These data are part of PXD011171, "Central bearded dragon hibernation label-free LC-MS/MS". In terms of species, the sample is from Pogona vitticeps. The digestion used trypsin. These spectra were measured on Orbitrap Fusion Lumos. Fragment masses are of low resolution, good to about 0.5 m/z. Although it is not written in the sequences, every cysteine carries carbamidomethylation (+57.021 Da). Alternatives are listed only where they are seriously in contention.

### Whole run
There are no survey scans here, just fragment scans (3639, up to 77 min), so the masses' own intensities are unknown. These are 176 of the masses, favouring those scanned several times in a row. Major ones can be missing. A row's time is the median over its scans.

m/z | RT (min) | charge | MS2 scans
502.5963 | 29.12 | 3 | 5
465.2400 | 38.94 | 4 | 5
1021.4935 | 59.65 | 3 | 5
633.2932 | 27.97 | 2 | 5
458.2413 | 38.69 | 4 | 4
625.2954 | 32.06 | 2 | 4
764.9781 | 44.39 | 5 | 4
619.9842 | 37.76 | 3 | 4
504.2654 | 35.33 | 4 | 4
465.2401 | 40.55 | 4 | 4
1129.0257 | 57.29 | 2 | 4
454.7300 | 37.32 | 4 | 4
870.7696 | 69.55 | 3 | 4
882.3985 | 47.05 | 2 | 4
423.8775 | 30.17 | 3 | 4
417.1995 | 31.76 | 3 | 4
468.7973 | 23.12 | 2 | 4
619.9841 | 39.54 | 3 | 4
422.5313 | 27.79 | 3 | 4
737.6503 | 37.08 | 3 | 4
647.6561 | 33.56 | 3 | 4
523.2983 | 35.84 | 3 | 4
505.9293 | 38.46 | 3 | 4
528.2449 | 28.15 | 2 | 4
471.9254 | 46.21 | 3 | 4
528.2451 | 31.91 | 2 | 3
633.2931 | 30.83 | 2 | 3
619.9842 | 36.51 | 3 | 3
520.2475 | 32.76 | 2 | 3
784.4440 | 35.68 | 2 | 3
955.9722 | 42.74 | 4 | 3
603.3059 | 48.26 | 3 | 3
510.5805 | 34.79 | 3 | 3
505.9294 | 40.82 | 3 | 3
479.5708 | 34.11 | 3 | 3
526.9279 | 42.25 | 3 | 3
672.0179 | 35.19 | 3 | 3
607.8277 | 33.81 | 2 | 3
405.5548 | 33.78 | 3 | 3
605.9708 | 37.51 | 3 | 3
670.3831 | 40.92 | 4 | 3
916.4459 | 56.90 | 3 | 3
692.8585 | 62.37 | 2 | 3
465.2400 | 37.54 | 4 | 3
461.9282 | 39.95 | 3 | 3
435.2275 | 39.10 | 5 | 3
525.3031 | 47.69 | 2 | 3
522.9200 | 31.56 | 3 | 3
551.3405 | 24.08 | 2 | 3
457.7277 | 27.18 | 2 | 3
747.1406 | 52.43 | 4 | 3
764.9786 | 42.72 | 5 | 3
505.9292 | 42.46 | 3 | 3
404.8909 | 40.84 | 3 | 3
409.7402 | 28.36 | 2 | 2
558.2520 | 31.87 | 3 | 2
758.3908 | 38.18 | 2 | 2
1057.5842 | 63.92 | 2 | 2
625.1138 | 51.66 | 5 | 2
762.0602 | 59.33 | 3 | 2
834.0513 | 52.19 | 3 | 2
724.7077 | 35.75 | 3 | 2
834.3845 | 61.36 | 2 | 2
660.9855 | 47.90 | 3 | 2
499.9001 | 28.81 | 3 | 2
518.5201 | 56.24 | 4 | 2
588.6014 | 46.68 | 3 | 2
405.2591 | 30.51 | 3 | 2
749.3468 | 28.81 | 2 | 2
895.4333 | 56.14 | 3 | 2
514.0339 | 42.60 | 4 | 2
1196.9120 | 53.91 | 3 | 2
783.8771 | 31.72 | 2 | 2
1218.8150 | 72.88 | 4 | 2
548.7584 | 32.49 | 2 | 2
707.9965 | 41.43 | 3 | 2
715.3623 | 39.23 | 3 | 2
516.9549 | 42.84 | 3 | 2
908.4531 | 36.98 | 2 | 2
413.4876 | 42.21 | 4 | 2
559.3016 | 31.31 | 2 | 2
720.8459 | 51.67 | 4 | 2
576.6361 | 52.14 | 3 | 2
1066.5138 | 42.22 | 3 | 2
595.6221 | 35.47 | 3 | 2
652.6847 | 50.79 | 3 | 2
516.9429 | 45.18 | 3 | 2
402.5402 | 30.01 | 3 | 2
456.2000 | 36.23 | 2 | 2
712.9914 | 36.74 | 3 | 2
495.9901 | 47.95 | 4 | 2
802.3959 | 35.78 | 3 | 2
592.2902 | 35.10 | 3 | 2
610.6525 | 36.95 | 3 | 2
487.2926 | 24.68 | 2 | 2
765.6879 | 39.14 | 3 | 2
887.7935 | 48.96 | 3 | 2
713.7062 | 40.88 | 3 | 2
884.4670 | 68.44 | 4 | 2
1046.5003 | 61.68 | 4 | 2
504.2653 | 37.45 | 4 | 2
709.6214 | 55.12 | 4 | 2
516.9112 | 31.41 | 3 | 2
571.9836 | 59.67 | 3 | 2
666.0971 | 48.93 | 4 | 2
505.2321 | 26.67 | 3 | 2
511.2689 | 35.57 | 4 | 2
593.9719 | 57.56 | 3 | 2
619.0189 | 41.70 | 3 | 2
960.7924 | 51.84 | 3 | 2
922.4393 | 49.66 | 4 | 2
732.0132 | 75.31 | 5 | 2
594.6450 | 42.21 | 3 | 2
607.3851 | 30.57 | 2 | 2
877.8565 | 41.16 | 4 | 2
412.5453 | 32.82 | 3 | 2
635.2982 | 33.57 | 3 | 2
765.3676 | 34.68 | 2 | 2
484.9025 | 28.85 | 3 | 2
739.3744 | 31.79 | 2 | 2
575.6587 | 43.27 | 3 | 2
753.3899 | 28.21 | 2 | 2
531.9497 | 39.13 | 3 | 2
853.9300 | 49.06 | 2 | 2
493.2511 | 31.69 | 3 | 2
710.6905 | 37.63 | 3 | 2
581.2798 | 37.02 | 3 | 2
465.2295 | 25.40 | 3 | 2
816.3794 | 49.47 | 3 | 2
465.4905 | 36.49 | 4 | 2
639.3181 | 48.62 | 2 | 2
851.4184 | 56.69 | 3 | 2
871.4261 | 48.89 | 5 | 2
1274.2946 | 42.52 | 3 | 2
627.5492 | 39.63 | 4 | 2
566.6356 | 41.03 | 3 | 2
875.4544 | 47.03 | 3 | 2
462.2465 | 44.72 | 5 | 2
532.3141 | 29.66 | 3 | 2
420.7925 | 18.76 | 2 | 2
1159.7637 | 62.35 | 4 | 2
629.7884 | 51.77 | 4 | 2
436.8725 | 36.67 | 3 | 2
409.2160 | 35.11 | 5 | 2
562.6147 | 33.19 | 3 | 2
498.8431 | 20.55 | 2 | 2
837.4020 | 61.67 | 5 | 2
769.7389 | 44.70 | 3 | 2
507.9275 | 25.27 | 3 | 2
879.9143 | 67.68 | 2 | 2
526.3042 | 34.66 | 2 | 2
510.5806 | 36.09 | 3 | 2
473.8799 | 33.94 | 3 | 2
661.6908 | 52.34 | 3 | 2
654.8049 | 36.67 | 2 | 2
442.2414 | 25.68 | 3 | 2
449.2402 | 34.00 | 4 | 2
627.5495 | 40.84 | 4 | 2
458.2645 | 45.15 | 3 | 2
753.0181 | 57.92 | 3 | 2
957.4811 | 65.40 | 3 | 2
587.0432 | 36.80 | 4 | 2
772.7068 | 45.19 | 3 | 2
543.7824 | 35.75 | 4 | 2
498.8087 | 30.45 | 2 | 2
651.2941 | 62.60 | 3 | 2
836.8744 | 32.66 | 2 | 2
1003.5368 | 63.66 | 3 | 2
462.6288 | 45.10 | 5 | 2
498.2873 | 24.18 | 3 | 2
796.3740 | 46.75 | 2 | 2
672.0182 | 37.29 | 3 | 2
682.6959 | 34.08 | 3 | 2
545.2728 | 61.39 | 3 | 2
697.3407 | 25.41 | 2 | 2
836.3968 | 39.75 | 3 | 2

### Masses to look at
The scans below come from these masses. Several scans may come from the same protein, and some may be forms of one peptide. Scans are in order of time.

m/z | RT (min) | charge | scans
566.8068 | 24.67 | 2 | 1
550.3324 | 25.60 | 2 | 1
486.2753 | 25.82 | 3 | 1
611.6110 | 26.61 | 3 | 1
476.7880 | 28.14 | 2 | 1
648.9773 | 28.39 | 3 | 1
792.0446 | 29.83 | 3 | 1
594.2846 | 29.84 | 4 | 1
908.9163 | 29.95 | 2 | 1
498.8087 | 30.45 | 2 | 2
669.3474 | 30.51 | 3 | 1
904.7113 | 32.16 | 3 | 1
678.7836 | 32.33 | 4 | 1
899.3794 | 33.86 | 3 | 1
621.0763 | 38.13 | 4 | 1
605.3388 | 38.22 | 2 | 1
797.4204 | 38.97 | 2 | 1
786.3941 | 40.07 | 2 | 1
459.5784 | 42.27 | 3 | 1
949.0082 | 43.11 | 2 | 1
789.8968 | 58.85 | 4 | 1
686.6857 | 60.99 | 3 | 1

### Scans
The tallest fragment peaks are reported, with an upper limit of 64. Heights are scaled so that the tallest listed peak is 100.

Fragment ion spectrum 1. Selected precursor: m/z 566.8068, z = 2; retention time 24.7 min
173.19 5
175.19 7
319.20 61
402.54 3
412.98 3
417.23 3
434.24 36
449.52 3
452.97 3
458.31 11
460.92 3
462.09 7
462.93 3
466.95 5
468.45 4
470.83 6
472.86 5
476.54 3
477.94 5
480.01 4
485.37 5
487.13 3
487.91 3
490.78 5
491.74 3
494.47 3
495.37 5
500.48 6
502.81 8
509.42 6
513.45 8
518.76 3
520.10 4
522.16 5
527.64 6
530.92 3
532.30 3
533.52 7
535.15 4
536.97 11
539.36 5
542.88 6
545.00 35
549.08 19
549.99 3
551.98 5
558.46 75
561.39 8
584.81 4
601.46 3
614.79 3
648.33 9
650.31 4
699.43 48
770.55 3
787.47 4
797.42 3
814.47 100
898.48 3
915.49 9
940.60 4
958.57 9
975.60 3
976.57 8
Possible sequences:
1. TVKRVDDGSR: 0.99
Source protein: Protein kinase C and casein kinase substrate in neurons protein 3 isoform X1 (PACSIN3, A0ABM5F9P9)
Fragment matches: 173.19 -> a2; 175.19 -> y1; 319.20 -> y3; 417.23 -> y4-NH3; 434.24 -> y4; 485.37 -> b4; 532.30 -> y5-NH3; 549.08 -> y5; 549.99 -> y5 isotope; 648.33 -> y6; 699.43 -> b6; 787.47 -> y7-NH3; 797.42 -> b7-NH3; 814.47 -> b7; 915.49 -> y8-NH3; 940.60 -> b9-H2O; 958.57 -> b9

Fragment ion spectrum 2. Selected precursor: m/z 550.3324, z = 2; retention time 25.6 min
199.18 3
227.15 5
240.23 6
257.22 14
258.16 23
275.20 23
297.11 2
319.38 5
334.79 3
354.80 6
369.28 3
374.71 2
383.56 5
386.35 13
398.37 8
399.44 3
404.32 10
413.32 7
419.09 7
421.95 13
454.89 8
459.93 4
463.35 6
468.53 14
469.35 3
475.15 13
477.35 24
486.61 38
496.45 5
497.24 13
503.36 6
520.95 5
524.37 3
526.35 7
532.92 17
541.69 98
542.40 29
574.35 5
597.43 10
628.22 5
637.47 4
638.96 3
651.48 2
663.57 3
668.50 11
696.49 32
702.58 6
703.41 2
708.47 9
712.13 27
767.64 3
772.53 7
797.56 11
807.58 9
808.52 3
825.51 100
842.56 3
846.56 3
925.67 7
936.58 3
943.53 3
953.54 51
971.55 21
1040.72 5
Possible sequences:
1. RIQKAVEQK: 0.99
Source protein: Beta-enolase (ENO3, A0ABM5EJR9)
Fragment matches: 257.22 -> y2-H2O; 258.16 -> y2-NH3; 275.20 -> y2; 398.37 -> b3; 399.44 -> b3 isotope; 404.32 -> y3; 477.35 -> b8²⁺; 503.36 -> y4; 526.35 -> b4; 541.69 -> precursor-H2O²⁺; 574.35 -> y5; 597.43 -> b5; 668.50 -> a6; 696.49 -> b6; 702.58 -> y6; 703.41 -> y6 isotope; 797.56 -> a7; 807.58 -> b7-H2O; 825.51 -> b7; 936.58 -> b8-NH3; 943.53 -> y8; 953.54 -> b8

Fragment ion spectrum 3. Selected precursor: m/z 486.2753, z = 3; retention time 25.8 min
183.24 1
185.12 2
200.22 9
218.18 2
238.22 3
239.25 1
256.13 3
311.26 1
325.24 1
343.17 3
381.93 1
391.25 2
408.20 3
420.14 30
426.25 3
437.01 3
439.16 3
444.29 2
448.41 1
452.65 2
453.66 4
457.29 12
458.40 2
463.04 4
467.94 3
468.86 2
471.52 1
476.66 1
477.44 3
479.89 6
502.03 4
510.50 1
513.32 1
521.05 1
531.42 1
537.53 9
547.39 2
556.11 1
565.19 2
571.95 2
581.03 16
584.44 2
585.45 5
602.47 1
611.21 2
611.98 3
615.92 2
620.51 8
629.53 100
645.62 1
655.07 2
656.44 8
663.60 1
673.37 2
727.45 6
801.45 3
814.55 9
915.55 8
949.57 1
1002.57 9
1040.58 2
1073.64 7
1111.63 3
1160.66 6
Possible sequences:
1. AKPSASTSAAKPAAAK: 0.99
Source protein: Microtubule-associated protein (LOC110082539, A0ABM5GME4)
Fragment matches: 200.22 -> b2; 343.17 -> y4-NH3; 420.14 -> y14³⁺; 457.29 -> y5; 502.03 -> y11²⁺; 537.53 -> y12²⁺; 581.03 -> y13²⁺; 585.45 -> y6; 629.53 -> y14²⁺; 656.44 -> y7; 727.45 -> y8; 801.45 -> b9; 814.55 -> y9; 915.55 -> y10; 1002.57 -> y11; 1073.64 -> y12; 1160.66 -> y13

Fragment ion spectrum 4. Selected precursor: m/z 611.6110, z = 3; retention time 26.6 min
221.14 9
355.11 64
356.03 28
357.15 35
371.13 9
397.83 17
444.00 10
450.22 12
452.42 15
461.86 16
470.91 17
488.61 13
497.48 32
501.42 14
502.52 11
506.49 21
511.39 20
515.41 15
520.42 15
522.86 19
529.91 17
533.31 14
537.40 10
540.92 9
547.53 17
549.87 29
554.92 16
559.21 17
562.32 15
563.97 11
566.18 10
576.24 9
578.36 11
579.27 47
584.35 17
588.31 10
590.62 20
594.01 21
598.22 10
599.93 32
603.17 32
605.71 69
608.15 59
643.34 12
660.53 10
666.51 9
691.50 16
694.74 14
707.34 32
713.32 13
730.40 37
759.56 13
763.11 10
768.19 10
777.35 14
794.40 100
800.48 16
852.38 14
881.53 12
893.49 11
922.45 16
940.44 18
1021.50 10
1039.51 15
Possible sequences:
1. ENHAKADSSVSQEQM[+15.9949]R: 0.90
Source protein: Protein kinase C and casein kinase substrate in neurons protein 3 isoform X1 (PACSIN3, A0ABM5F9P9)
Fragment matches: 397.83 -> y6²⁺; 450.22 -> y3; 470.91 -> b9²⁺; 520.42 -> b10²⁺; 562.32 -> b5-H2O or y4-NH3; 563.97 -> b11²⁺; 579.27 -> y4; 605.71 -> precursor-H2O³⁺; 691.50 -> y12²⁺; 707.34 -> y5; 777.35 -> y6-NH3; 794.40 -> y6; 852.38 -> y15²⁺; 893.49 -> y7; 940.44 -> b9; 1039.51 -> b10

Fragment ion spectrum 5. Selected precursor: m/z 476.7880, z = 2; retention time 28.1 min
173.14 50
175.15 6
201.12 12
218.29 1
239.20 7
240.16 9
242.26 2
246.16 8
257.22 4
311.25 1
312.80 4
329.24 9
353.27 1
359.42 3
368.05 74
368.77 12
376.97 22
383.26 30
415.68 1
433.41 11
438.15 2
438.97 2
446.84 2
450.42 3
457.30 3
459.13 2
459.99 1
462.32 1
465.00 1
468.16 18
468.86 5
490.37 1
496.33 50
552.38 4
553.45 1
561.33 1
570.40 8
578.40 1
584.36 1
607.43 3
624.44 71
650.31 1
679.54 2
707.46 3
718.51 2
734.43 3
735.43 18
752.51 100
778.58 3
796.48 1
Possible sequences:
1. SIQKIHAR: 0.99
Source protein: Beta-enolase (ENO3, A0ABM5EJR9)
Fragment matches: 173.14 -> a2; 175.15 -> y1; 201.12 -> b2; 246.16 -> y2; 312.80 -> y5²⁺; 329.24 -> b3; 376.97 -> y6²⁺; 383.26 -> y3; 433.41 -> y7²⁺; 457.30 -> b4; 496.33 -> y4; 552.38 -> b5-H2O; 570.40 -> b5; 607.43 -> y5-NH3; 624.44 -> y5; 707.46 -> b6; 734.43 -> y6-H2O; 735.43 -> y6-NH3; 752.51 -> y6; 778.58 -> b7

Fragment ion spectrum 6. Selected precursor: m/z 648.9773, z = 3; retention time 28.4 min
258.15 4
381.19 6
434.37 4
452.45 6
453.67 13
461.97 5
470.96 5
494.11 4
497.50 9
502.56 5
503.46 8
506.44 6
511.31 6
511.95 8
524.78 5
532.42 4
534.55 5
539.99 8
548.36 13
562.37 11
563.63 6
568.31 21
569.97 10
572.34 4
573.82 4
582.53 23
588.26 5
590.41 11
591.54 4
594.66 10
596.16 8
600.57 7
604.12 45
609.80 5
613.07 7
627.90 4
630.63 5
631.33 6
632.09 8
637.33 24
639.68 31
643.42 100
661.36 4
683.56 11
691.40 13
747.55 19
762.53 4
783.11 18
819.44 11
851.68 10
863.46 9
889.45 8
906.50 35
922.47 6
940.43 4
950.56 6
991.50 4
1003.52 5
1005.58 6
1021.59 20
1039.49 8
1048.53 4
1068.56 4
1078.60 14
Relative to scan 4, the neutral mass is about 112.10 Da heavier. The peaks in common include that scan's b9, b9²⁺ and b10. Shifted by that mass, divided by the ion's charge: scan 4's y3 to 562.37 (y4 here), y4 to 691.40 (y5 here), y5 to 819.44 (y6 here), y6 to 906.50 (y7 here), y6²⁺ to 453.67 (y7²⁺ here).
Possible sequences:
1. ENHAKADSSVSQEQMRK: 0.99
Source protein: Protein kinase C and casein kinase substrate in neurons protein 3 isoform X1 (PACSIN3, A0ABM5F9P9)
Fragment matches: 381.19 -> b3; 434.37 -> y3; 453.67 -> y7²⁺; 470.96 -> b9²⁺; 503.46 -> y8²⁺; 548.36 -> b15³⁺; 562.37 -> y4; 568.31 -> y15³⁺; 590.41 -> y10²⁺; 627.90 -> b12²⁺; 643.42 -> precursor-H2O³⁺; 683.56 -> y12²⁺ or b13-H2O²⁺; 691.40 -> y5; 747.55 -> y13²⁺ or b14-H2O²⁺; 783.11 -> y14²⁺; 819.44 -> y6; 851.68 -> y15²⁺; 889.45 -> y7-NH3; 906.50 -> y7; 922.47 -> b9-H2O; 940.43 -> b9; 1005.58 -> y8; 1021.59 -> b10-H2O; 1039.49 -> b10

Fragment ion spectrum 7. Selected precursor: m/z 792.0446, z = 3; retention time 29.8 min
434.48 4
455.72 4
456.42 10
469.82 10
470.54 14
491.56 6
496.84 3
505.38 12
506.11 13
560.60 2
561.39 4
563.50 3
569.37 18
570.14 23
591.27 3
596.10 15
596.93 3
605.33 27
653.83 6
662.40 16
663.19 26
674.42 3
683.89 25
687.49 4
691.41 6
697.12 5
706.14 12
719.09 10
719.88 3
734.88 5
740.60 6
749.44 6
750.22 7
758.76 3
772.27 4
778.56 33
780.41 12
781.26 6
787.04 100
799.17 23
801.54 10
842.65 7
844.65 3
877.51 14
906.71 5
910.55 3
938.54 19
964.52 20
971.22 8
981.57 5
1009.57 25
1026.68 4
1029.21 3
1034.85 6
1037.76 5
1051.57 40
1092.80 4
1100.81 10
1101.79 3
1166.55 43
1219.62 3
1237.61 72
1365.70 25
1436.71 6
Possible sequences:
1. TAQTRENHAKADSSVSQEQMR: 0.99
Source protein: Protein kinase C and casein kinase substrate in neurons protein 3 isoform X1 (PACSIN3, A0ABM5F9P9)
Fragment matches: 469.82 -> b8²⁺; 505.38 -> b9²⁺; 569.37 -> b10²⁺; 596.10 -> b11-H2O²⁺; 662.40 -> b12²⁺; 687.49 -> b6; 691.41 -> y5; 706.14 -> b13²⁺; 719.09 -> y13²⁺; 749.44 -> b14²⁺; 778.56 -> y6; 799.17 -> b15²⁺; 801.54 -> b7; 842.65 -> b16²⁺; 844.65 -> y15²⁺; 877.51 -> y7; 906.71 -> b17²⁺; 910.55 -> a8; 938.54 -> b8; 964.52 -> y8; 971.22 -> b18²⁺; 981.57 -> a9; 1009.57 -> b9; 1037.76 -> y18²⁺; 1051.57 -> y9; 1100.81 -> b20²⁺; 1166.55 -> y10; 1219.62 -> y11-H2O; 1237.61 -> y11; 1365.70 -> y12; 1436.71 -> y13

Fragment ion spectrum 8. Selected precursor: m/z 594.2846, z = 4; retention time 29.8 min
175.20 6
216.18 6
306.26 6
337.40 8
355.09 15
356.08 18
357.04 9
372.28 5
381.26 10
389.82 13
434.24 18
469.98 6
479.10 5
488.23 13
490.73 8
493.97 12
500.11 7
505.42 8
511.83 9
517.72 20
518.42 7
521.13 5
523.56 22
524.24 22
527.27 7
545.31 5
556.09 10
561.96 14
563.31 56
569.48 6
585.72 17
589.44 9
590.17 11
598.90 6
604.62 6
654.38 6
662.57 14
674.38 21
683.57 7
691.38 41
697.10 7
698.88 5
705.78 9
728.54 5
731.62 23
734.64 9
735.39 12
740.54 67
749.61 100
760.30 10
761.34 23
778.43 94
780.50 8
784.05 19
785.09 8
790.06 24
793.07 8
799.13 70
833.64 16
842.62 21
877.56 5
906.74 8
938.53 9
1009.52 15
Same neutral mass as scan 7, at another charge and at about the same time. Shared peaks include that scan's b13²⁺, b14²⁺, b15²⁺, b16²⁺, b17²⁺, y5, y6 and y7.
Possible sequences:
1. TAQTRENHAKADSSVSQEQMR: 0.99
Source protein: Protein kinase C and casein kinase substrate in neurons protein 3 isoform X1 (PACSIN3, A0ABM5F9P9)
Fragment matches: 175.20 -> y1; 306.26 -> y2; 389.82 -> y6²⁺; 434.24 -> y3; 469.98 -> b8²⁺; 505.42 -> b9²⁺; 545.31 -> y4-H2O; 563.31 -> y4; 569.48 -> b10²⁺; 590.17 -> precursor-H2O⁴⁺; 662.57 -> b12²⁺; 674.38 -> y5-NH3 or y12-H2O²⁺; 683.57 -> y12²⁺; 691.38 -> y5; 705.78 -> b13²⁺; 740.54 -> b14-H2O²⁺; 749.61 -> b14²⁺; 761.34 -> y6-NH3; 778.43 -> y6; 790.06 -> b15-H2O²⁺; 799.13 -> b15²⁺; 833.64 -> b16-H2O²⁺; 842.62 -> b16²⁺; 877.56 -> y7; 906.74 -> b17²⁺; 938.53 -> b8; 1009.52 -> b9

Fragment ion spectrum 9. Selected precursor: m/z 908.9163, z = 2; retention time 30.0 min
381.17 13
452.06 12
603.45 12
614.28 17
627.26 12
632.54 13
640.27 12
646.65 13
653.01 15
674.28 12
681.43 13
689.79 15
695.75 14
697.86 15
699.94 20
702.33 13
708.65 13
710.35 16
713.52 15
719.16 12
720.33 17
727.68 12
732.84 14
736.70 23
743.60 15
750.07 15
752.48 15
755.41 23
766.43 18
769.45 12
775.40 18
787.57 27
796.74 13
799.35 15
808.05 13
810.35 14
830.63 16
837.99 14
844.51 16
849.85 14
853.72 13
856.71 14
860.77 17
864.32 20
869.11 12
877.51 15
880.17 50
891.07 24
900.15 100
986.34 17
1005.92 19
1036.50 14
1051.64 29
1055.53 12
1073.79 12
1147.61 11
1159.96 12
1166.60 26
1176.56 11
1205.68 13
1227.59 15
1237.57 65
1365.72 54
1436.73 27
Relative to scan 6, the neutral mass is about 128.09 Da lighter. The peaks in common include scan 6's b3. Moved by the same mass, divided by the ion's charge: scan 6's y8 to 877.51 (y7 here), y14²⁺ to 719.16 (y13²⁺ here), y15²⁺ to 787.57 (y14²⁺ here).
Possible sequences:
1. ENHAKADSSVSQEQMR: 0.99
Source protein: Protein kinase C and casein kinase substrate in neurons protein 3 isoform X1 (PACSIN3, A0ABM5F9P9)
Fragment matches: 381.17 -> b3; 719.16 -> y13²⁺; 766.43 -> b7; 787.57 -> y14²⁺; 844.51 -> y15²⁺; 877.51 -> y7; 900.15 -> precursor-H2O²⁺; 1051.64 -> y9; 1166.60 -> y10; 1237.57 -> y11; 1365.72 -> y12; 1436.73 -> y13

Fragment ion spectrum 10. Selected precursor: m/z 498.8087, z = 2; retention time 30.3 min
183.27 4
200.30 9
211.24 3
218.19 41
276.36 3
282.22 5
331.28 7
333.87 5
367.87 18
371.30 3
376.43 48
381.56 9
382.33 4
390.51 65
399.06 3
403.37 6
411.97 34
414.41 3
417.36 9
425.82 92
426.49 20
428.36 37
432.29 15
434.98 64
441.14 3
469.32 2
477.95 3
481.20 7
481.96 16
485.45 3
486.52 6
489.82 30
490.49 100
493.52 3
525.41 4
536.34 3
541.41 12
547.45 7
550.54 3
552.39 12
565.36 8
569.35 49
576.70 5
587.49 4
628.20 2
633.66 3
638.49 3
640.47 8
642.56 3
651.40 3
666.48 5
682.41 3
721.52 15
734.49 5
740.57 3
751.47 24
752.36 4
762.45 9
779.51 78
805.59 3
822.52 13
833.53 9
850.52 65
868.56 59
Possible sequences:
1. KFRHPLAK: 0.99
Source protein: Beta-enolase (ENO3, A0ABM5EJR9)
Fragment matches: 218.19 -> y2; 331.28 -> y3; 390.51 -> b6²⁺; 414.41 -> b3-H2O; 425.82 -> b7²⁺; 428.36 -> y4; 432.29 -> b3; 434.98 -> y7²⁺; 489.82 -> precursor-H2O²⁺; 541.41 -> a4; 552.39 -> b4-NH3; 565.36 -> y5; 569.35 -> b4; 666.48 -> b5; 721.52 -> y6; 751.47 -> a6; 762.45 -> b6-NH3; 779.51 -> b6; 822.52 -> a7; 833.53 -> b7-NH3; 850.52 -> b7; 868.56 -> y7

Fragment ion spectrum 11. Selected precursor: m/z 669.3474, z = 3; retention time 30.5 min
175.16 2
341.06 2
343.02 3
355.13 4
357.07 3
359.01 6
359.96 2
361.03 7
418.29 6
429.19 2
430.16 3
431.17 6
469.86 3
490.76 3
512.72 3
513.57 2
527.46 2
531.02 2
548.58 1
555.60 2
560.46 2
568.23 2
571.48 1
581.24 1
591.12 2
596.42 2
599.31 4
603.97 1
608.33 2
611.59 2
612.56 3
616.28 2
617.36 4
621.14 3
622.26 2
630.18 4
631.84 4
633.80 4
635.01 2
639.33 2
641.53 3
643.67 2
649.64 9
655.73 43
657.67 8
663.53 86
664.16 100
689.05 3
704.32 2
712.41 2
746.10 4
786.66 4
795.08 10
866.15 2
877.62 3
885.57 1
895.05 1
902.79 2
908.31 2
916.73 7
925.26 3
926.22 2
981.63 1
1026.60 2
Possible sequences:
1. AAAQEEGGRRPPRPDGSVR: 0.90
Source protein: Microtubule-associated protein (LOC110082539, A0ABM5GME4)
Fragment matches: 175.16 -> y1; 418.29 -> y4; 490.76 -> y9²⁺; 663.53 -> precursor-H2O³⁺; 689.05 -> b13²⁺; 795.08 -> b15²⁺; 916.73 -> b18²⁺

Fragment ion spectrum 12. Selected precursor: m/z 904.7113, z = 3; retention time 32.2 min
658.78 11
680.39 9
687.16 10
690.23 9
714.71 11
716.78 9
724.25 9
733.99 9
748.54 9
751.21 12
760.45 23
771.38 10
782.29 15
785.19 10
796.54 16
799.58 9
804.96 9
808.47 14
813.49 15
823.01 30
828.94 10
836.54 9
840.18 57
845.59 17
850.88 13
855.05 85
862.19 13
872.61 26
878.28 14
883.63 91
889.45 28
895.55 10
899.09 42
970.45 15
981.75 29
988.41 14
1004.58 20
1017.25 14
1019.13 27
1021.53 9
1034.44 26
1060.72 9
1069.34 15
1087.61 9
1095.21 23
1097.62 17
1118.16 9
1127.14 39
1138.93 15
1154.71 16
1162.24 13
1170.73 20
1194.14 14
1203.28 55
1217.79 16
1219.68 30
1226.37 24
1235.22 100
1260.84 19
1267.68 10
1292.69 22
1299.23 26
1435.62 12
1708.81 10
Possible sequences:
1. KM[+15.9949]EDCAPADSRESSQPCATDSEKP: 0.99
Source protein: Alpha-2-antiplasmin (SERPINF2, A0A6J0UEP6)
Fragment matches: 680.39 -> b5; 751.21 -> b6; 796.54 -> y14²⁺; 840.18 -> y15²⁺; 855.05 -> b15²⁺; 899.09 -> precursor-H2O³⁺; 981.75 -> y18²⁺; 1004.58 -> y9; 1017.25 -> y19²⁺; 1019.13 -> b18²⁺; 1034.44 -> b9; 1060.72 -> b19-H2O²⁺; 1118.16 -> b20-H2O²⁺; 1127.14 -> b20²⁺; 1154.71 -> y21²⁺; 1170.73 -> b21²⁺; 1219.68 -> y11; 1235.22 -> b22²⁺; 1292.69 -> y23²⁺; 1299.23 -> b23²⁺; 1435.62 -> y13; 1708.81 -> b15

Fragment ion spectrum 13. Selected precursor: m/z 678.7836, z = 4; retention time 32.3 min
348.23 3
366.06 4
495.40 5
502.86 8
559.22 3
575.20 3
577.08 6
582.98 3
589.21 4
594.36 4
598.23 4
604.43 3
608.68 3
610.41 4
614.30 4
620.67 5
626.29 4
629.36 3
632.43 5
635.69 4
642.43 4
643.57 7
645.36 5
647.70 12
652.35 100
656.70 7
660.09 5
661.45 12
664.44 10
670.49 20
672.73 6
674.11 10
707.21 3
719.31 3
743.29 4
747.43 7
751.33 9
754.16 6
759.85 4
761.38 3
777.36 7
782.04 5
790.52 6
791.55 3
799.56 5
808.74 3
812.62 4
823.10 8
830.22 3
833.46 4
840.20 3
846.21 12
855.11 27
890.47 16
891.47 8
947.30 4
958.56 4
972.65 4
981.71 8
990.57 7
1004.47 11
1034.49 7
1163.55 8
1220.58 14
The same neutral mass as scan 12, at another charge and at about the same time. The peaks in common include that scan's b6, b9, b15²⁺, y9 and y18²⁺.
Possible sequences:
1. KM[+15.9949]EDCAPADSRESSQPCATDSEKP: 0.90
Source protein: Alpha-2-antiplasmin (SERPINF2, A0A6J0UEP6)
Fragment matches: 502.86 -> y9²⁺; 575.20 -> y5; 652.35 -> a5; 751.33 -> b6; 855.11 -> b15²⁺; 890.47 -> y8-NH3; 891.47 -> y8-NH3 isotope; 981.71 -> y18²⁺; 1004.47 -> y9; 1034.49 -> b9

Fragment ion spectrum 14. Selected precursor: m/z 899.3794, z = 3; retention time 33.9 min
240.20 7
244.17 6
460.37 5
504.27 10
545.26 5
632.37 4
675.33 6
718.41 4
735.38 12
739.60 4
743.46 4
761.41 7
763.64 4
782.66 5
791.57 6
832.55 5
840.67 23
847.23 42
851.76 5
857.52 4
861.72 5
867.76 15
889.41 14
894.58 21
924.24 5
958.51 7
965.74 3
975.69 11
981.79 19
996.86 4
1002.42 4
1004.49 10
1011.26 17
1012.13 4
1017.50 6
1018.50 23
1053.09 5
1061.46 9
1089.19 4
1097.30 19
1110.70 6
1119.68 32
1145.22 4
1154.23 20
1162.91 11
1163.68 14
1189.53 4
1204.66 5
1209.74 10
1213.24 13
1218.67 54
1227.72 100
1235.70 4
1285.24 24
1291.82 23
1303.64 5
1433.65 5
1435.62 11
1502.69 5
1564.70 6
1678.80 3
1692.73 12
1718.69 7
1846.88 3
Against scan 13, this peptide measures about 15.99 Da lighter. The peaks in common include scan 13's y9 and y18²⁺. Moved by the same mass, divided by the ion's charge: that scan's b6 to 735.38, b9 to 1018.50, b15²⁺ to 847.23.
Possible sequences:
1. KMEDCAPADSRESSQPCATDSEKP: 0.99
Source protein: Alpha-2-antiplasmin (SERPINF2, A0A6J0UEP6)
Fragment matches: 244.17 -> y2; 460.37 -> y4; 504.27 -> b4; 735.38 -> b6; 739.60 -> b13²⁺; 847.23 -> b15²⁺; 889.41 -> y8-H2O; 975.69 -> b17²⁺; 981.79 -> y18²⁺; 1004.49 -> y9; 1011.26 -> b18²⁺; 1018.50 -> b9; 1061.46 -> b19²⁺; 1097.30 -> y20²⁺; 1154.23 -> b21-NH3²⁺ or y21²⁺; 1162.91 -> b21²⁺; 1435.62 -> y13; 1564.70 -> b14; 1678.80 -> y15; 1692.73 -> b15; 1846.88 -> y17-H2O

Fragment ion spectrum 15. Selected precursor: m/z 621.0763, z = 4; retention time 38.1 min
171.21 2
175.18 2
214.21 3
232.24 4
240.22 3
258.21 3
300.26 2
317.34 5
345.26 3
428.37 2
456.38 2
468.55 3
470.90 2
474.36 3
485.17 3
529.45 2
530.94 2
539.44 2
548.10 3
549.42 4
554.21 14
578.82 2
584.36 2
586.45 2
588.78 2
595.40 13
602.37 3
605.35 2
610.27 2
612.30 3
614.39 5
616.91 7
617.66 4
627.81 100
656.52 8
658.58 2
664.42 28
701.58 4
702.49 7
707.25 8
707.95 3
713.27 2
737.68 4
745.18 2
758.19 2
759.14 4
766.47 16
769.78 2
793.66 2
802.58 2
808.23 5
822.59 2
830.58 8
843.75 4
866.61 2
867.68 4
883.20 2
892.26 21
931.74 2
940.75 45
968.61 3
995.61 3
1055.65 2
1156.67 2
Possible sequences:
1. SSGLEQPPASDQKTSPSKPELVAK: 0.99
Source protein: Microtubule-associated protein (LOC110082539, A0ABM5GME4)
Fragment matches: 175.18 -> b2; 214.21 -> b3-H2O; 232.24 -> b3; 317.34 -> y3; 345.26 -> b4; 456.38 -> b5-H2O; 474.36 -> b5; 595.40 -> y17³⁺; 602.37 -> b6; 616.91 -> precursor-H2O⁴⁺; 627.81 -> y18³⁺; 656.52 -> y6; 766.47 -> y7-H2O; 808.23 -> y15²⁺; 843.75 -> y16²⁺; 867.68 -> b9; 892.26 -> y17²⁺; 940.75 -> y18²⁺; 968.61 -> y9

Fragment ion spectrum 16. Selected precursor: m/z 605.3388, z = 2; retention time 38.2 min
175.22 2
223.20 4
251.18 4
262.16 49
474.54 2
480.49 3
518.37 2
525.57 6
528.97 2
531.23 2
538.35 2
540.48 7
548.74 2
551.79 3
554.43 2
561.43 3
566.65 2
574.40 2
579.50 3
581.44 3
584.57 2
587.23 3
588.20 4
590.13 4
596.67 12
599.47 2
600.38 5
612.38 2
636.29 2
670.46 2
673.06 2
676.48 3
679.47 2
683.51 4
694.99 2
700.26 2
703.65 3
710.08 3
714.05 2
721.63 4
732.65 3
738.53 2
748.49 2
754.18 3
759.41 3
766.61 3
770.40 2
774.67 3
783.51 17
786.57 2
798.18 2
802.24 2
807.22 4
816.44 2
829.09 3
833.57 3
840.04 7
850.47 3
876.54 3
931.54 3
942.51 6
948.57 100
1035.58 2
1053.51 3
Possible sequences:
1. IHAREILDSR: 0.99
Source protein: Beta-enolase (ENO3, A0ABM5EJR9)
Fragment matches: 175.22 -> y1; 223.20 -> a2; 251.18 -> b2; 262.16 -> y2; 596.67 -> precursor-H2O²⁺; 816.44 -> b7-NH3; 833.57 -> b7; 931.54 -> b8-NH3; 942.51 -> y8-NH3; 948.57 -> b8; 1035.58 -> b9

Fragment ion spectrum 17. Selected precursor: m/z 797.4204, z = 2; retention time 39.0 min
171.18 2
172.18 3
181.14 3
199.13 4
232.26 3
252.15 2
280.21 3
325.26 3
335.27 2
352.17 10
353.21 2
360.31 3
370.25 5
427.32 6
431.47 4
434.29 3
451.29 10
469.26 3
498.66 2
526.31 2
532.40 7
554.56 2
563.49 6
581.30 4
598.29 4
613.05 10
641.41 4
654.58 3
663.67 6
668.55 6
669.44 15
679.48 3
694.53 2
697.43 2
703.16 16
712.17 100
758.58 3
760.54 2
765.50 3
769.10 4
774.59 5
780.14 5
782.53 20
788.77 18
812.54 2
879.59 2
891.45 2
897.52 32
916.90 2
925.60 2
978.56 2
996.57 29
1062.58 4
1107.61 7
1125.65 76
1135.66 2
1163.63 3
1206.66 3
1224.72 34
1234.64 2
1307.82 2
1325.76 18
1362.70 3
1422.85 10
Possible sequences:
1. GNPTVEVDLHTAKGR: 0.99
Source protein: Beta-enolase (ENO3, A0ABM5EJR9)
Fragment matches: 172.18 -> b2; 232.26 -> y2; 252.15 -> b3-NH3; 352.17 -> b4-H2O; 360.31 -> y3; 370.25 -> b4; 451.29 -> b5-H2O; 469.26 -> b5; 532.40 -> y5; 563.49 -> y10²⁺; 581.30 -> b6-NH3; 598.29 -> b6; 613.05 -> y11²⁺; 669.44 -> y6; 679.48 -> b7-H2O; 697.43 -> b7; 703.16 -> y13-H2O²⁺; 712.17 -> y13²⁺; 765.50 -> y7-NH3; 769.10 -> y14²⁺; 782.53 -> y7; 788.77 -> precursor-H2O²⁺; 812.54 -> b8; 879.59 -> y8-H2O; 897.52 -> y8; 925.60 -> b9; 978.56 -> y9-H2O; 996.57 -> y9; 1062.58 -> b10; 1107.61 -> y10-H2O; 1125.65 -> y10; 1163.63 -> b11; 1224.72 -> y11; 1234.64 -> b12; 1307.82 -> y12-H2O; 1325.76 -> y12; 1362.70 -> b13; 1422.85 -> y13

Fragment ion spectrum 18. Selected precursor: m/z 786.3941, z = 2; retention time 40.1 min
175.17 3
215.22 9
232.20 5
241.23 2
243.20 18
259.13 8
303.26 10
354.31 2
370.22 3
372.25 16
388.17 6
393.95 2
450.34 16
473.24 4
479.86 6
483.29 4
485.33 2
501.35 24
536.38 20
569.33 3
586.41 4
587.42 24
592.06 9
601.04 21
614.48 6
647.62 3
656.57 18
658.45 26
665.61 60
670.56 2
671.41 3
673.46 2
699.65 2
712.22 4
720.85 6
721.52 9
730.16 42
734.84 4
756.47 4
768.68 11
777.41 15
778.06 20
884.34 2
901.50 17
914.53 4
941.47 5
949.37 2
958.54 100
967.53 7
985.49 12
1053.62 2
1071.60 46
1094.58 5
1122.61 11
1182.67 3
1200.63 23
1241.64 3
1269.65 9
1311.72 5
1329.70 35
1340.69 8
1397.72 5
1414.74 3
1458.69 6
Possible sequences:
1. IEEELGDKAHFAGR: 0.99
Source protein: Beta-enolase (ENO3, A0ABM5EJR9)
Fragment matches: 175.17 -> y1; 215.22 -> a2 or y2-NH3; 232.20 -> y2; 243.20 -> b2; 303.26 -> y3; 354.31 -> b3-H2O; 372.25 -> b3; 393.95 -> y7²⁺; 450.34 -> y4; 473.24 -> a4; 479.86 -> y9²⁺; 483.29 -> b4-H2O; 501.35 -> b4; 536.38 -> y10²⁺; 569.33 -> y5-H2O; 586.41 -> a5; 587.42 -> y5; 592.06 -> y11-H2O²⁺; 601.04 -> y11²⁺; 614.48 -> b5; 656.57 -> y12-H2O²⁺; 658.45 -> y6; 665.61 -> y12²⁺; 671.41 -> b6; 730.16 -> y13²⁺; 777.41 -> precursor-H2O²⁺; 901.50 -> y8; 914.53 -> b8; 941.47 -> y9-NH3; 958.54 -> y9; 967.53 -> b9-H2O; 985.49 -> b9; 1053.62 -> y10-H2O; 1071.60 -> y10; 1094.58 -> a10; 1122.61 -> b10; 1182.67 -> y11-H2O; 1200.63 -> y11; 1241.64 -> a11; 1269.65 -> b11; 1311.72 -> y12-H2O; 1329.70 -> y12; 1340.69 -> b12; 1397.72 -> b13; 1458.69 -> y13

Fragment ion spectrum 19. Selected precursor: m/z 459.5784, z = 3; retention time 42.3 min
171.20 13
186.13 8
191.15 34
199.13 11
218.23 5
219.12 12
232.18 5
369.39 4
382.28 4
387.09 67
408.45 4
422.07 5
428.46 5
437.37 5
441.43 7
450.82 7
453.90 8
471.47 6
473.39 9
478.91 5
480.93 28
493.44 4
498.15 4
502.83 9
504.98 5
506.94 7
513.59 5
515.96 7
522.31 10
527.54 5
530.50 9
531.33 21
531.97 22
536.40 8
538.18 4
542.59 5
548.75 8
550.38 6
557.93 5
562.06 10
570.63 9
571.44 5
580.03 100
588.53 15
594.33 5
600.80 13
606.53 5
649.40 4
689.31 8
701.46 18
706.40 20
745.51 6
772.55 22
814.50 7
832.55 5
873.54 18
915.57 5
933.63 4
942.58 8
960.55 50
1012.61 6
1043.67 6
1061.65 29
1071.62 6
Possible sequences:
1. SMPTSTALDRVAK: 0.99
Source protein: Phosphoglucomutase-like protein 5 (PGM5, A0A6J0USZ1)
Fragment matches: 191.15 -> a2; 218.23 -> y2; 219.12 -> b2; 387.09 -> y7²⁺ or y11³⁺; 437.37 -> y8²⁺; 453.90 -> precursor-H2O³⁺; 473.39 -> y4; 480.93 -> y9²⁺; 580.03 -> y11²⁺; 588.53 -> y5; 701.46 -> y6; 772.55 -> y7; 873.54 -> y8; 942.58 -> y9-H2O; 960.55 -> y9; 1061.65 -> y10

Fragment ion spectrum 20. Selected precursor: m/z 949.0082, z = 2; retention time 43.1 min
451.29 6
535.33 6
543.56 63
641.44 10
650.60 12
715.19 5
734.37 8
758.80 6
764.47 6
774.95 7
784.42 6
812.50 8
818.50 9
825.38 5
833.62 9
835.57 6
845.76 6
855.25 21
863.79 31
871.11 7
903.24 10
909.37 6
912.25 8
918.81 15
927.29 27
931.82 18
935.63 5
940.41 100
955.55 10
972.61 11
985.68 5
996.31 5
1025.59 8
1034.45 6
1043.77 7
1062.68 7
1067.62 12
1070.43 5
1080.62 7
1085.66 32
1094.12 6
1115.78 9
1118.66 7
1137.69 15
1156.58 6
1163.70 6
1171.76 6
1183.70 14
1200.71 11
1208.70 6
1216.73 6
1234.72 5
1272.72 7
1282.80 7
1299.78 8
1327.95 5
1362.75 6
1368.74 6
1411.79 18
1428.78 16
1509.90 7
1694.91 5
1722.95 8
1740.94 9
Compared with scan 17, this peptide measures about 303.18 Da heavier. The peaks in common include scan 17's b8, b10, b11, b12 and b13. Moved by the same mass: scan 17's y2 to 535.33 (y4 here), y5 to 835.57 (y7 here), y6 to 972.61 (y8 here), y7 to 1085.66 (y9 here), y8 to 1200.71 (y10 here).
Possible sequences:
1. GNPTVEVDLHTAKGRFR: 0.99
Source protein: Beta-enolase (ENO3, A0ABM5EJR9)
Fragment matches: 451.29 -> b5-H2O; 535.33 -> y4; 543.56 -> y9²⁺; 641.44 -> y11-H2O²⁺; 650.60 -> y11²⁺; 734.37 -> y6; 764.47 -> y13²⁺; 784.42 -> a8; 812.50 -> b8; 818.50 -> y7-NH3; 835.57 -> y7; 863.79 -> y15²⁺; 940.41 -> precursor-H2O²⁺; 955.55 -> y8-NH3; 972.61 -> y8; 1062.68 -> b10; 1067.62 -> y9-H2O; 1085.66 -> y9; 1163.70 -> b11; 1183.70 -> y10-NH3; 1200.71 -> y10; 1216.73 -> b12-H2O; 1234.72 -> b12; 1282.80 -> y11-NH3; 1299.78 -> y11; 1362.75 -> b13; 1411.79 -> y12-NH3; 1428.78 -> y12; 1509.90 -> y13-H2O; 1694.91 -> a16; 1722.95 -> b16

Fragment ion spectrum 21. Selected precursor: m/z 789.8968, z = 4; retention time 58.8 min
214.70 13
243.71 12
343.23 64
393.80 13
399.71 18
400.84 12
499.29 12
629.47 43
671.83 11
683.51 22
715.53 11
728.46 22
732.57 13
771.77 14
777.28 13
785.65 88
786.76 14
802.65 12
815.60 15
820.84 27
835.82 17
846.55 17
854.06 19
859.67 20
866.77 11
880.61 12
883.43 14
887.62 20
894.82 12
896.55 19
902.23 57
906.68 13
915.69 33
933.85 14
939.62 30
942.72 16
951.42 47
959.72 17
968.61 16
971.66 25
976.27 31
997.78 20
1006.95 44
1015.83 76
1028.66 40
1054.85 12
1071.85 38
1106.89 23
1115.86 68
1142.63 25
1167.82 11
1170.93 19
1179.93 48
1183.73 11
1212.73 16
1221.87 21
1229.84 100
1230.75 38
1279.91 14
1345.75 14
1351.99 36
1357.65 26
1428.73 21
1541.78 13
Possible sequences:
1. VNQIGSVTESLQACKLAQSNGWGVMVSHR: 0.50
2. VNQIGSVTESIQACKLAQSNGWGVMVSHR: 0.50
Leucine and isoleucine cannot be told apart here.
Source protein: Beta-enolase (ENO3, A0ABM5EJR9)
Fragment matches, taking the likeliest candidate: 629.47 -> y5; 728.46 -> y6; 771.77 -> y14²⁺; 820.84 -> y22³⁺; 835.82 -> y15²⁺; 906.68 -> y16-H2O²⁺; 915.69 -> y16²⁺; 939.62 -> y26³⁺; 951.42 -> y17²⁺; 971.66 -> y8; 997.78 -> b10-H2O; 1028.66 -> y9; 1071.85 -> y19²⁺; 1142.63 -> y10; 1170.93 -> y21-H2O²⁺; 1179.93 -> y21²⁺; 1212.73 -> y11-NH3; 1229.84 -> y11; 1230.75 -> y11 isotope; 1279.91 -> y23²⁺; 1351.99 -> y25²⁺; 1357.65 -> y12; 1428.73 -> y13; 1541.78 -> y14

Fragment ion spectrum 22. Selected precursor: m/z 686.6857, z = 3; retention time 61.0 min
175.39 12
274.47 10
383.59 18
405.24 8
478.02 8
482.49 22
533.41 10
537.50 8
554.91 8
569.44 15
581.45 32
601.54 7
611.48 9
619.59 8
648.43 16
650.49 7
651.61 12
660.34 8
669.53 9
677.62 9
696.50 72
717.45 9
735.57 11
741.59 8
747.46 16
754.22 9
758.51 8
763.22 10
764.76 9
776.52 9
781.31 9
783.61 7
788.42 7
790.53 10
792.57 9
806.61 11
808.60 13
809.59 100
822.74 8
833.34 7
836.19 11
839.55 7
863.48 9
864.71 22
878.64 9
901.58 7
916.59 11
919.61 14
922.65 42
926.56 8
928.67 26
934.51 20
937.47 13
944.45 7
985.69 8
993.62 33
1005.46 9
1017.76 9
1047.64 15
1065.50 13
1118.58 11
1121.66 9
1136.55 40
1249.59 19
Possible sequences:
1. AMKGFGTDEQAIIDVVAHR: 0.99
Source protein: Annexin (ANXA7, A0A6J0TH16)
Fragment matches: 175.39 -> y1; 482.49 -> y4; 533.41 -> b10²⁺; 581.45 -> y5; 619.59 -> y17³⁺; 696.50 -> y6; 790.53 -> b8-H2O; 792.57 -> y7-NH3; 808.60 -> b8; 809.59 -> y7; 836.19 -> y15²⁺; 864.71 -> y16²⁺; 922.65 -> y8; 928.67 -> y17²⁺; 937.47 -> b9; 993.62 -> y9; 1065.50 -> b10; 1118.58 -> b11-H2O; 1121.66 -> y10; 1136.55 -> b11; 1249.59 -> b12

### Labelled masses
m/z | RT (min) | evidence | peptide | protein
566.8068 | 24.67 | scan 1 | TVKRVDDGSR | PACSIN3
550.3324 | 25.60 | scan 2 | RIQKAVEQK | ENO3
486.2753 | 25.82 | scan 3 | AKPSASTSAAKPAAAK | Microtubule-associated protein (A0ABM5GME4)
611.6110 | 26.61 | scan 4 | ENHAKADSSVSQEQM[+15.9949]R | PACSIN3
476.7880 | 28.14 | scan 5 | SIQKIHAR | ENO3
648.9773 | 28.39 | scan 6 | ENHAKADSSVSQEQMRK | PACSIN3
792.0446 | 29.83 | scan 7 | TAQTRENHAKADSSVSQEQMR | PACSIN3
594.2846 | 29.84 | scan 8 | TAQTRENHAKADSSVSQEQMR | PACSIN3
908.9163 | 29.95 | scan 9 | ENHAKADSSVSQEQMR | PACSIN3
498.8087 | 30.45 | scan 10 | KFRHPLAK | ENO3
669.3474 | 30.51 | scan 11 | AAAQEEGGRRPPRPDGSVR | Microtubule-associated protein (A0ABM5GME4)
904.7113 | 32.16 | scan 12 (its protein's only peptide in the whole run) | KM[+15.9949]EDCAPADSRESSQPCATDSEKP | SERPINF2 (rests on one peptide)
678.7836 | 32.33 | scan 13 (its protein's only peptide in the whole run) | KM[+15.9949]EDCAPADSRESSQPCATDSEKP | SERPINF2 (rests on one peptide)
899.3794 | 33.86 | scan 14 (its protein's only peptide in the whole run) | KMEDCAPADSRESSQPCATDSEKP | SERPINF2 (rests on one peptide)
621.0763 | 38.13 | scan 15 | SSGLEQPPASDQKTSPSKPELVAK | Microtubule-associated protein (A0ABM5GME4)
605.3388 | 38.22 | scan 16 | IHAREILDSR | ENO3
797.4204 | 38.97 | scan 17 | GNPTVEVDLHTAKGR | ENO3
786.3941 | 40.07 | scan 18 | IEEELGDKAHFAGR | ENO3
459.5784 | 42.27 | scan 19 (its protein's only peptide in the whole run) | SMPTSTALDRVAK | PGM5 (rests on one peptide)
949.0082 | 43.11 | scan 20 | GNPTVEVDLHTAKGRFR | ENO3
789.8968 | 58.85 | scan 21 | VNQIGSVTESLQACKLAQSNGWGVMVSHR (I or L uncertain) | ENO3
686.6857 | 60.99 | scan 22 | AMKGFGTDEQAIIDVVAHR | ANXA7

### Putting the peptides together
- Scans 1, 4, 6, 7, 8 and 9: 4 peptides of Protein kinase C and casein kinase substrate in neurons protein 3 isoform X1 (PACSIN3, A0ABM5F9P9). These scans cover residues 46-55 and 187-208 of its 478 residues.
- Scans 2, 5, 10, 16, 17, 18, 20 and 21: 8 peptides of Beta-enolase (ENO3, A0ABM5EJR9). These scans cover residues 2-32, 327-335, 344-372 and 413-434 of its 434 residues.
- Scans 3, 11 and 15: 3 peptides of Microtubule-associated protein (LOC110082539, A0ABM5GME4). These scans cover residues 1388-1411, 2001-2019 and 2058-2073 of its 2535 residues.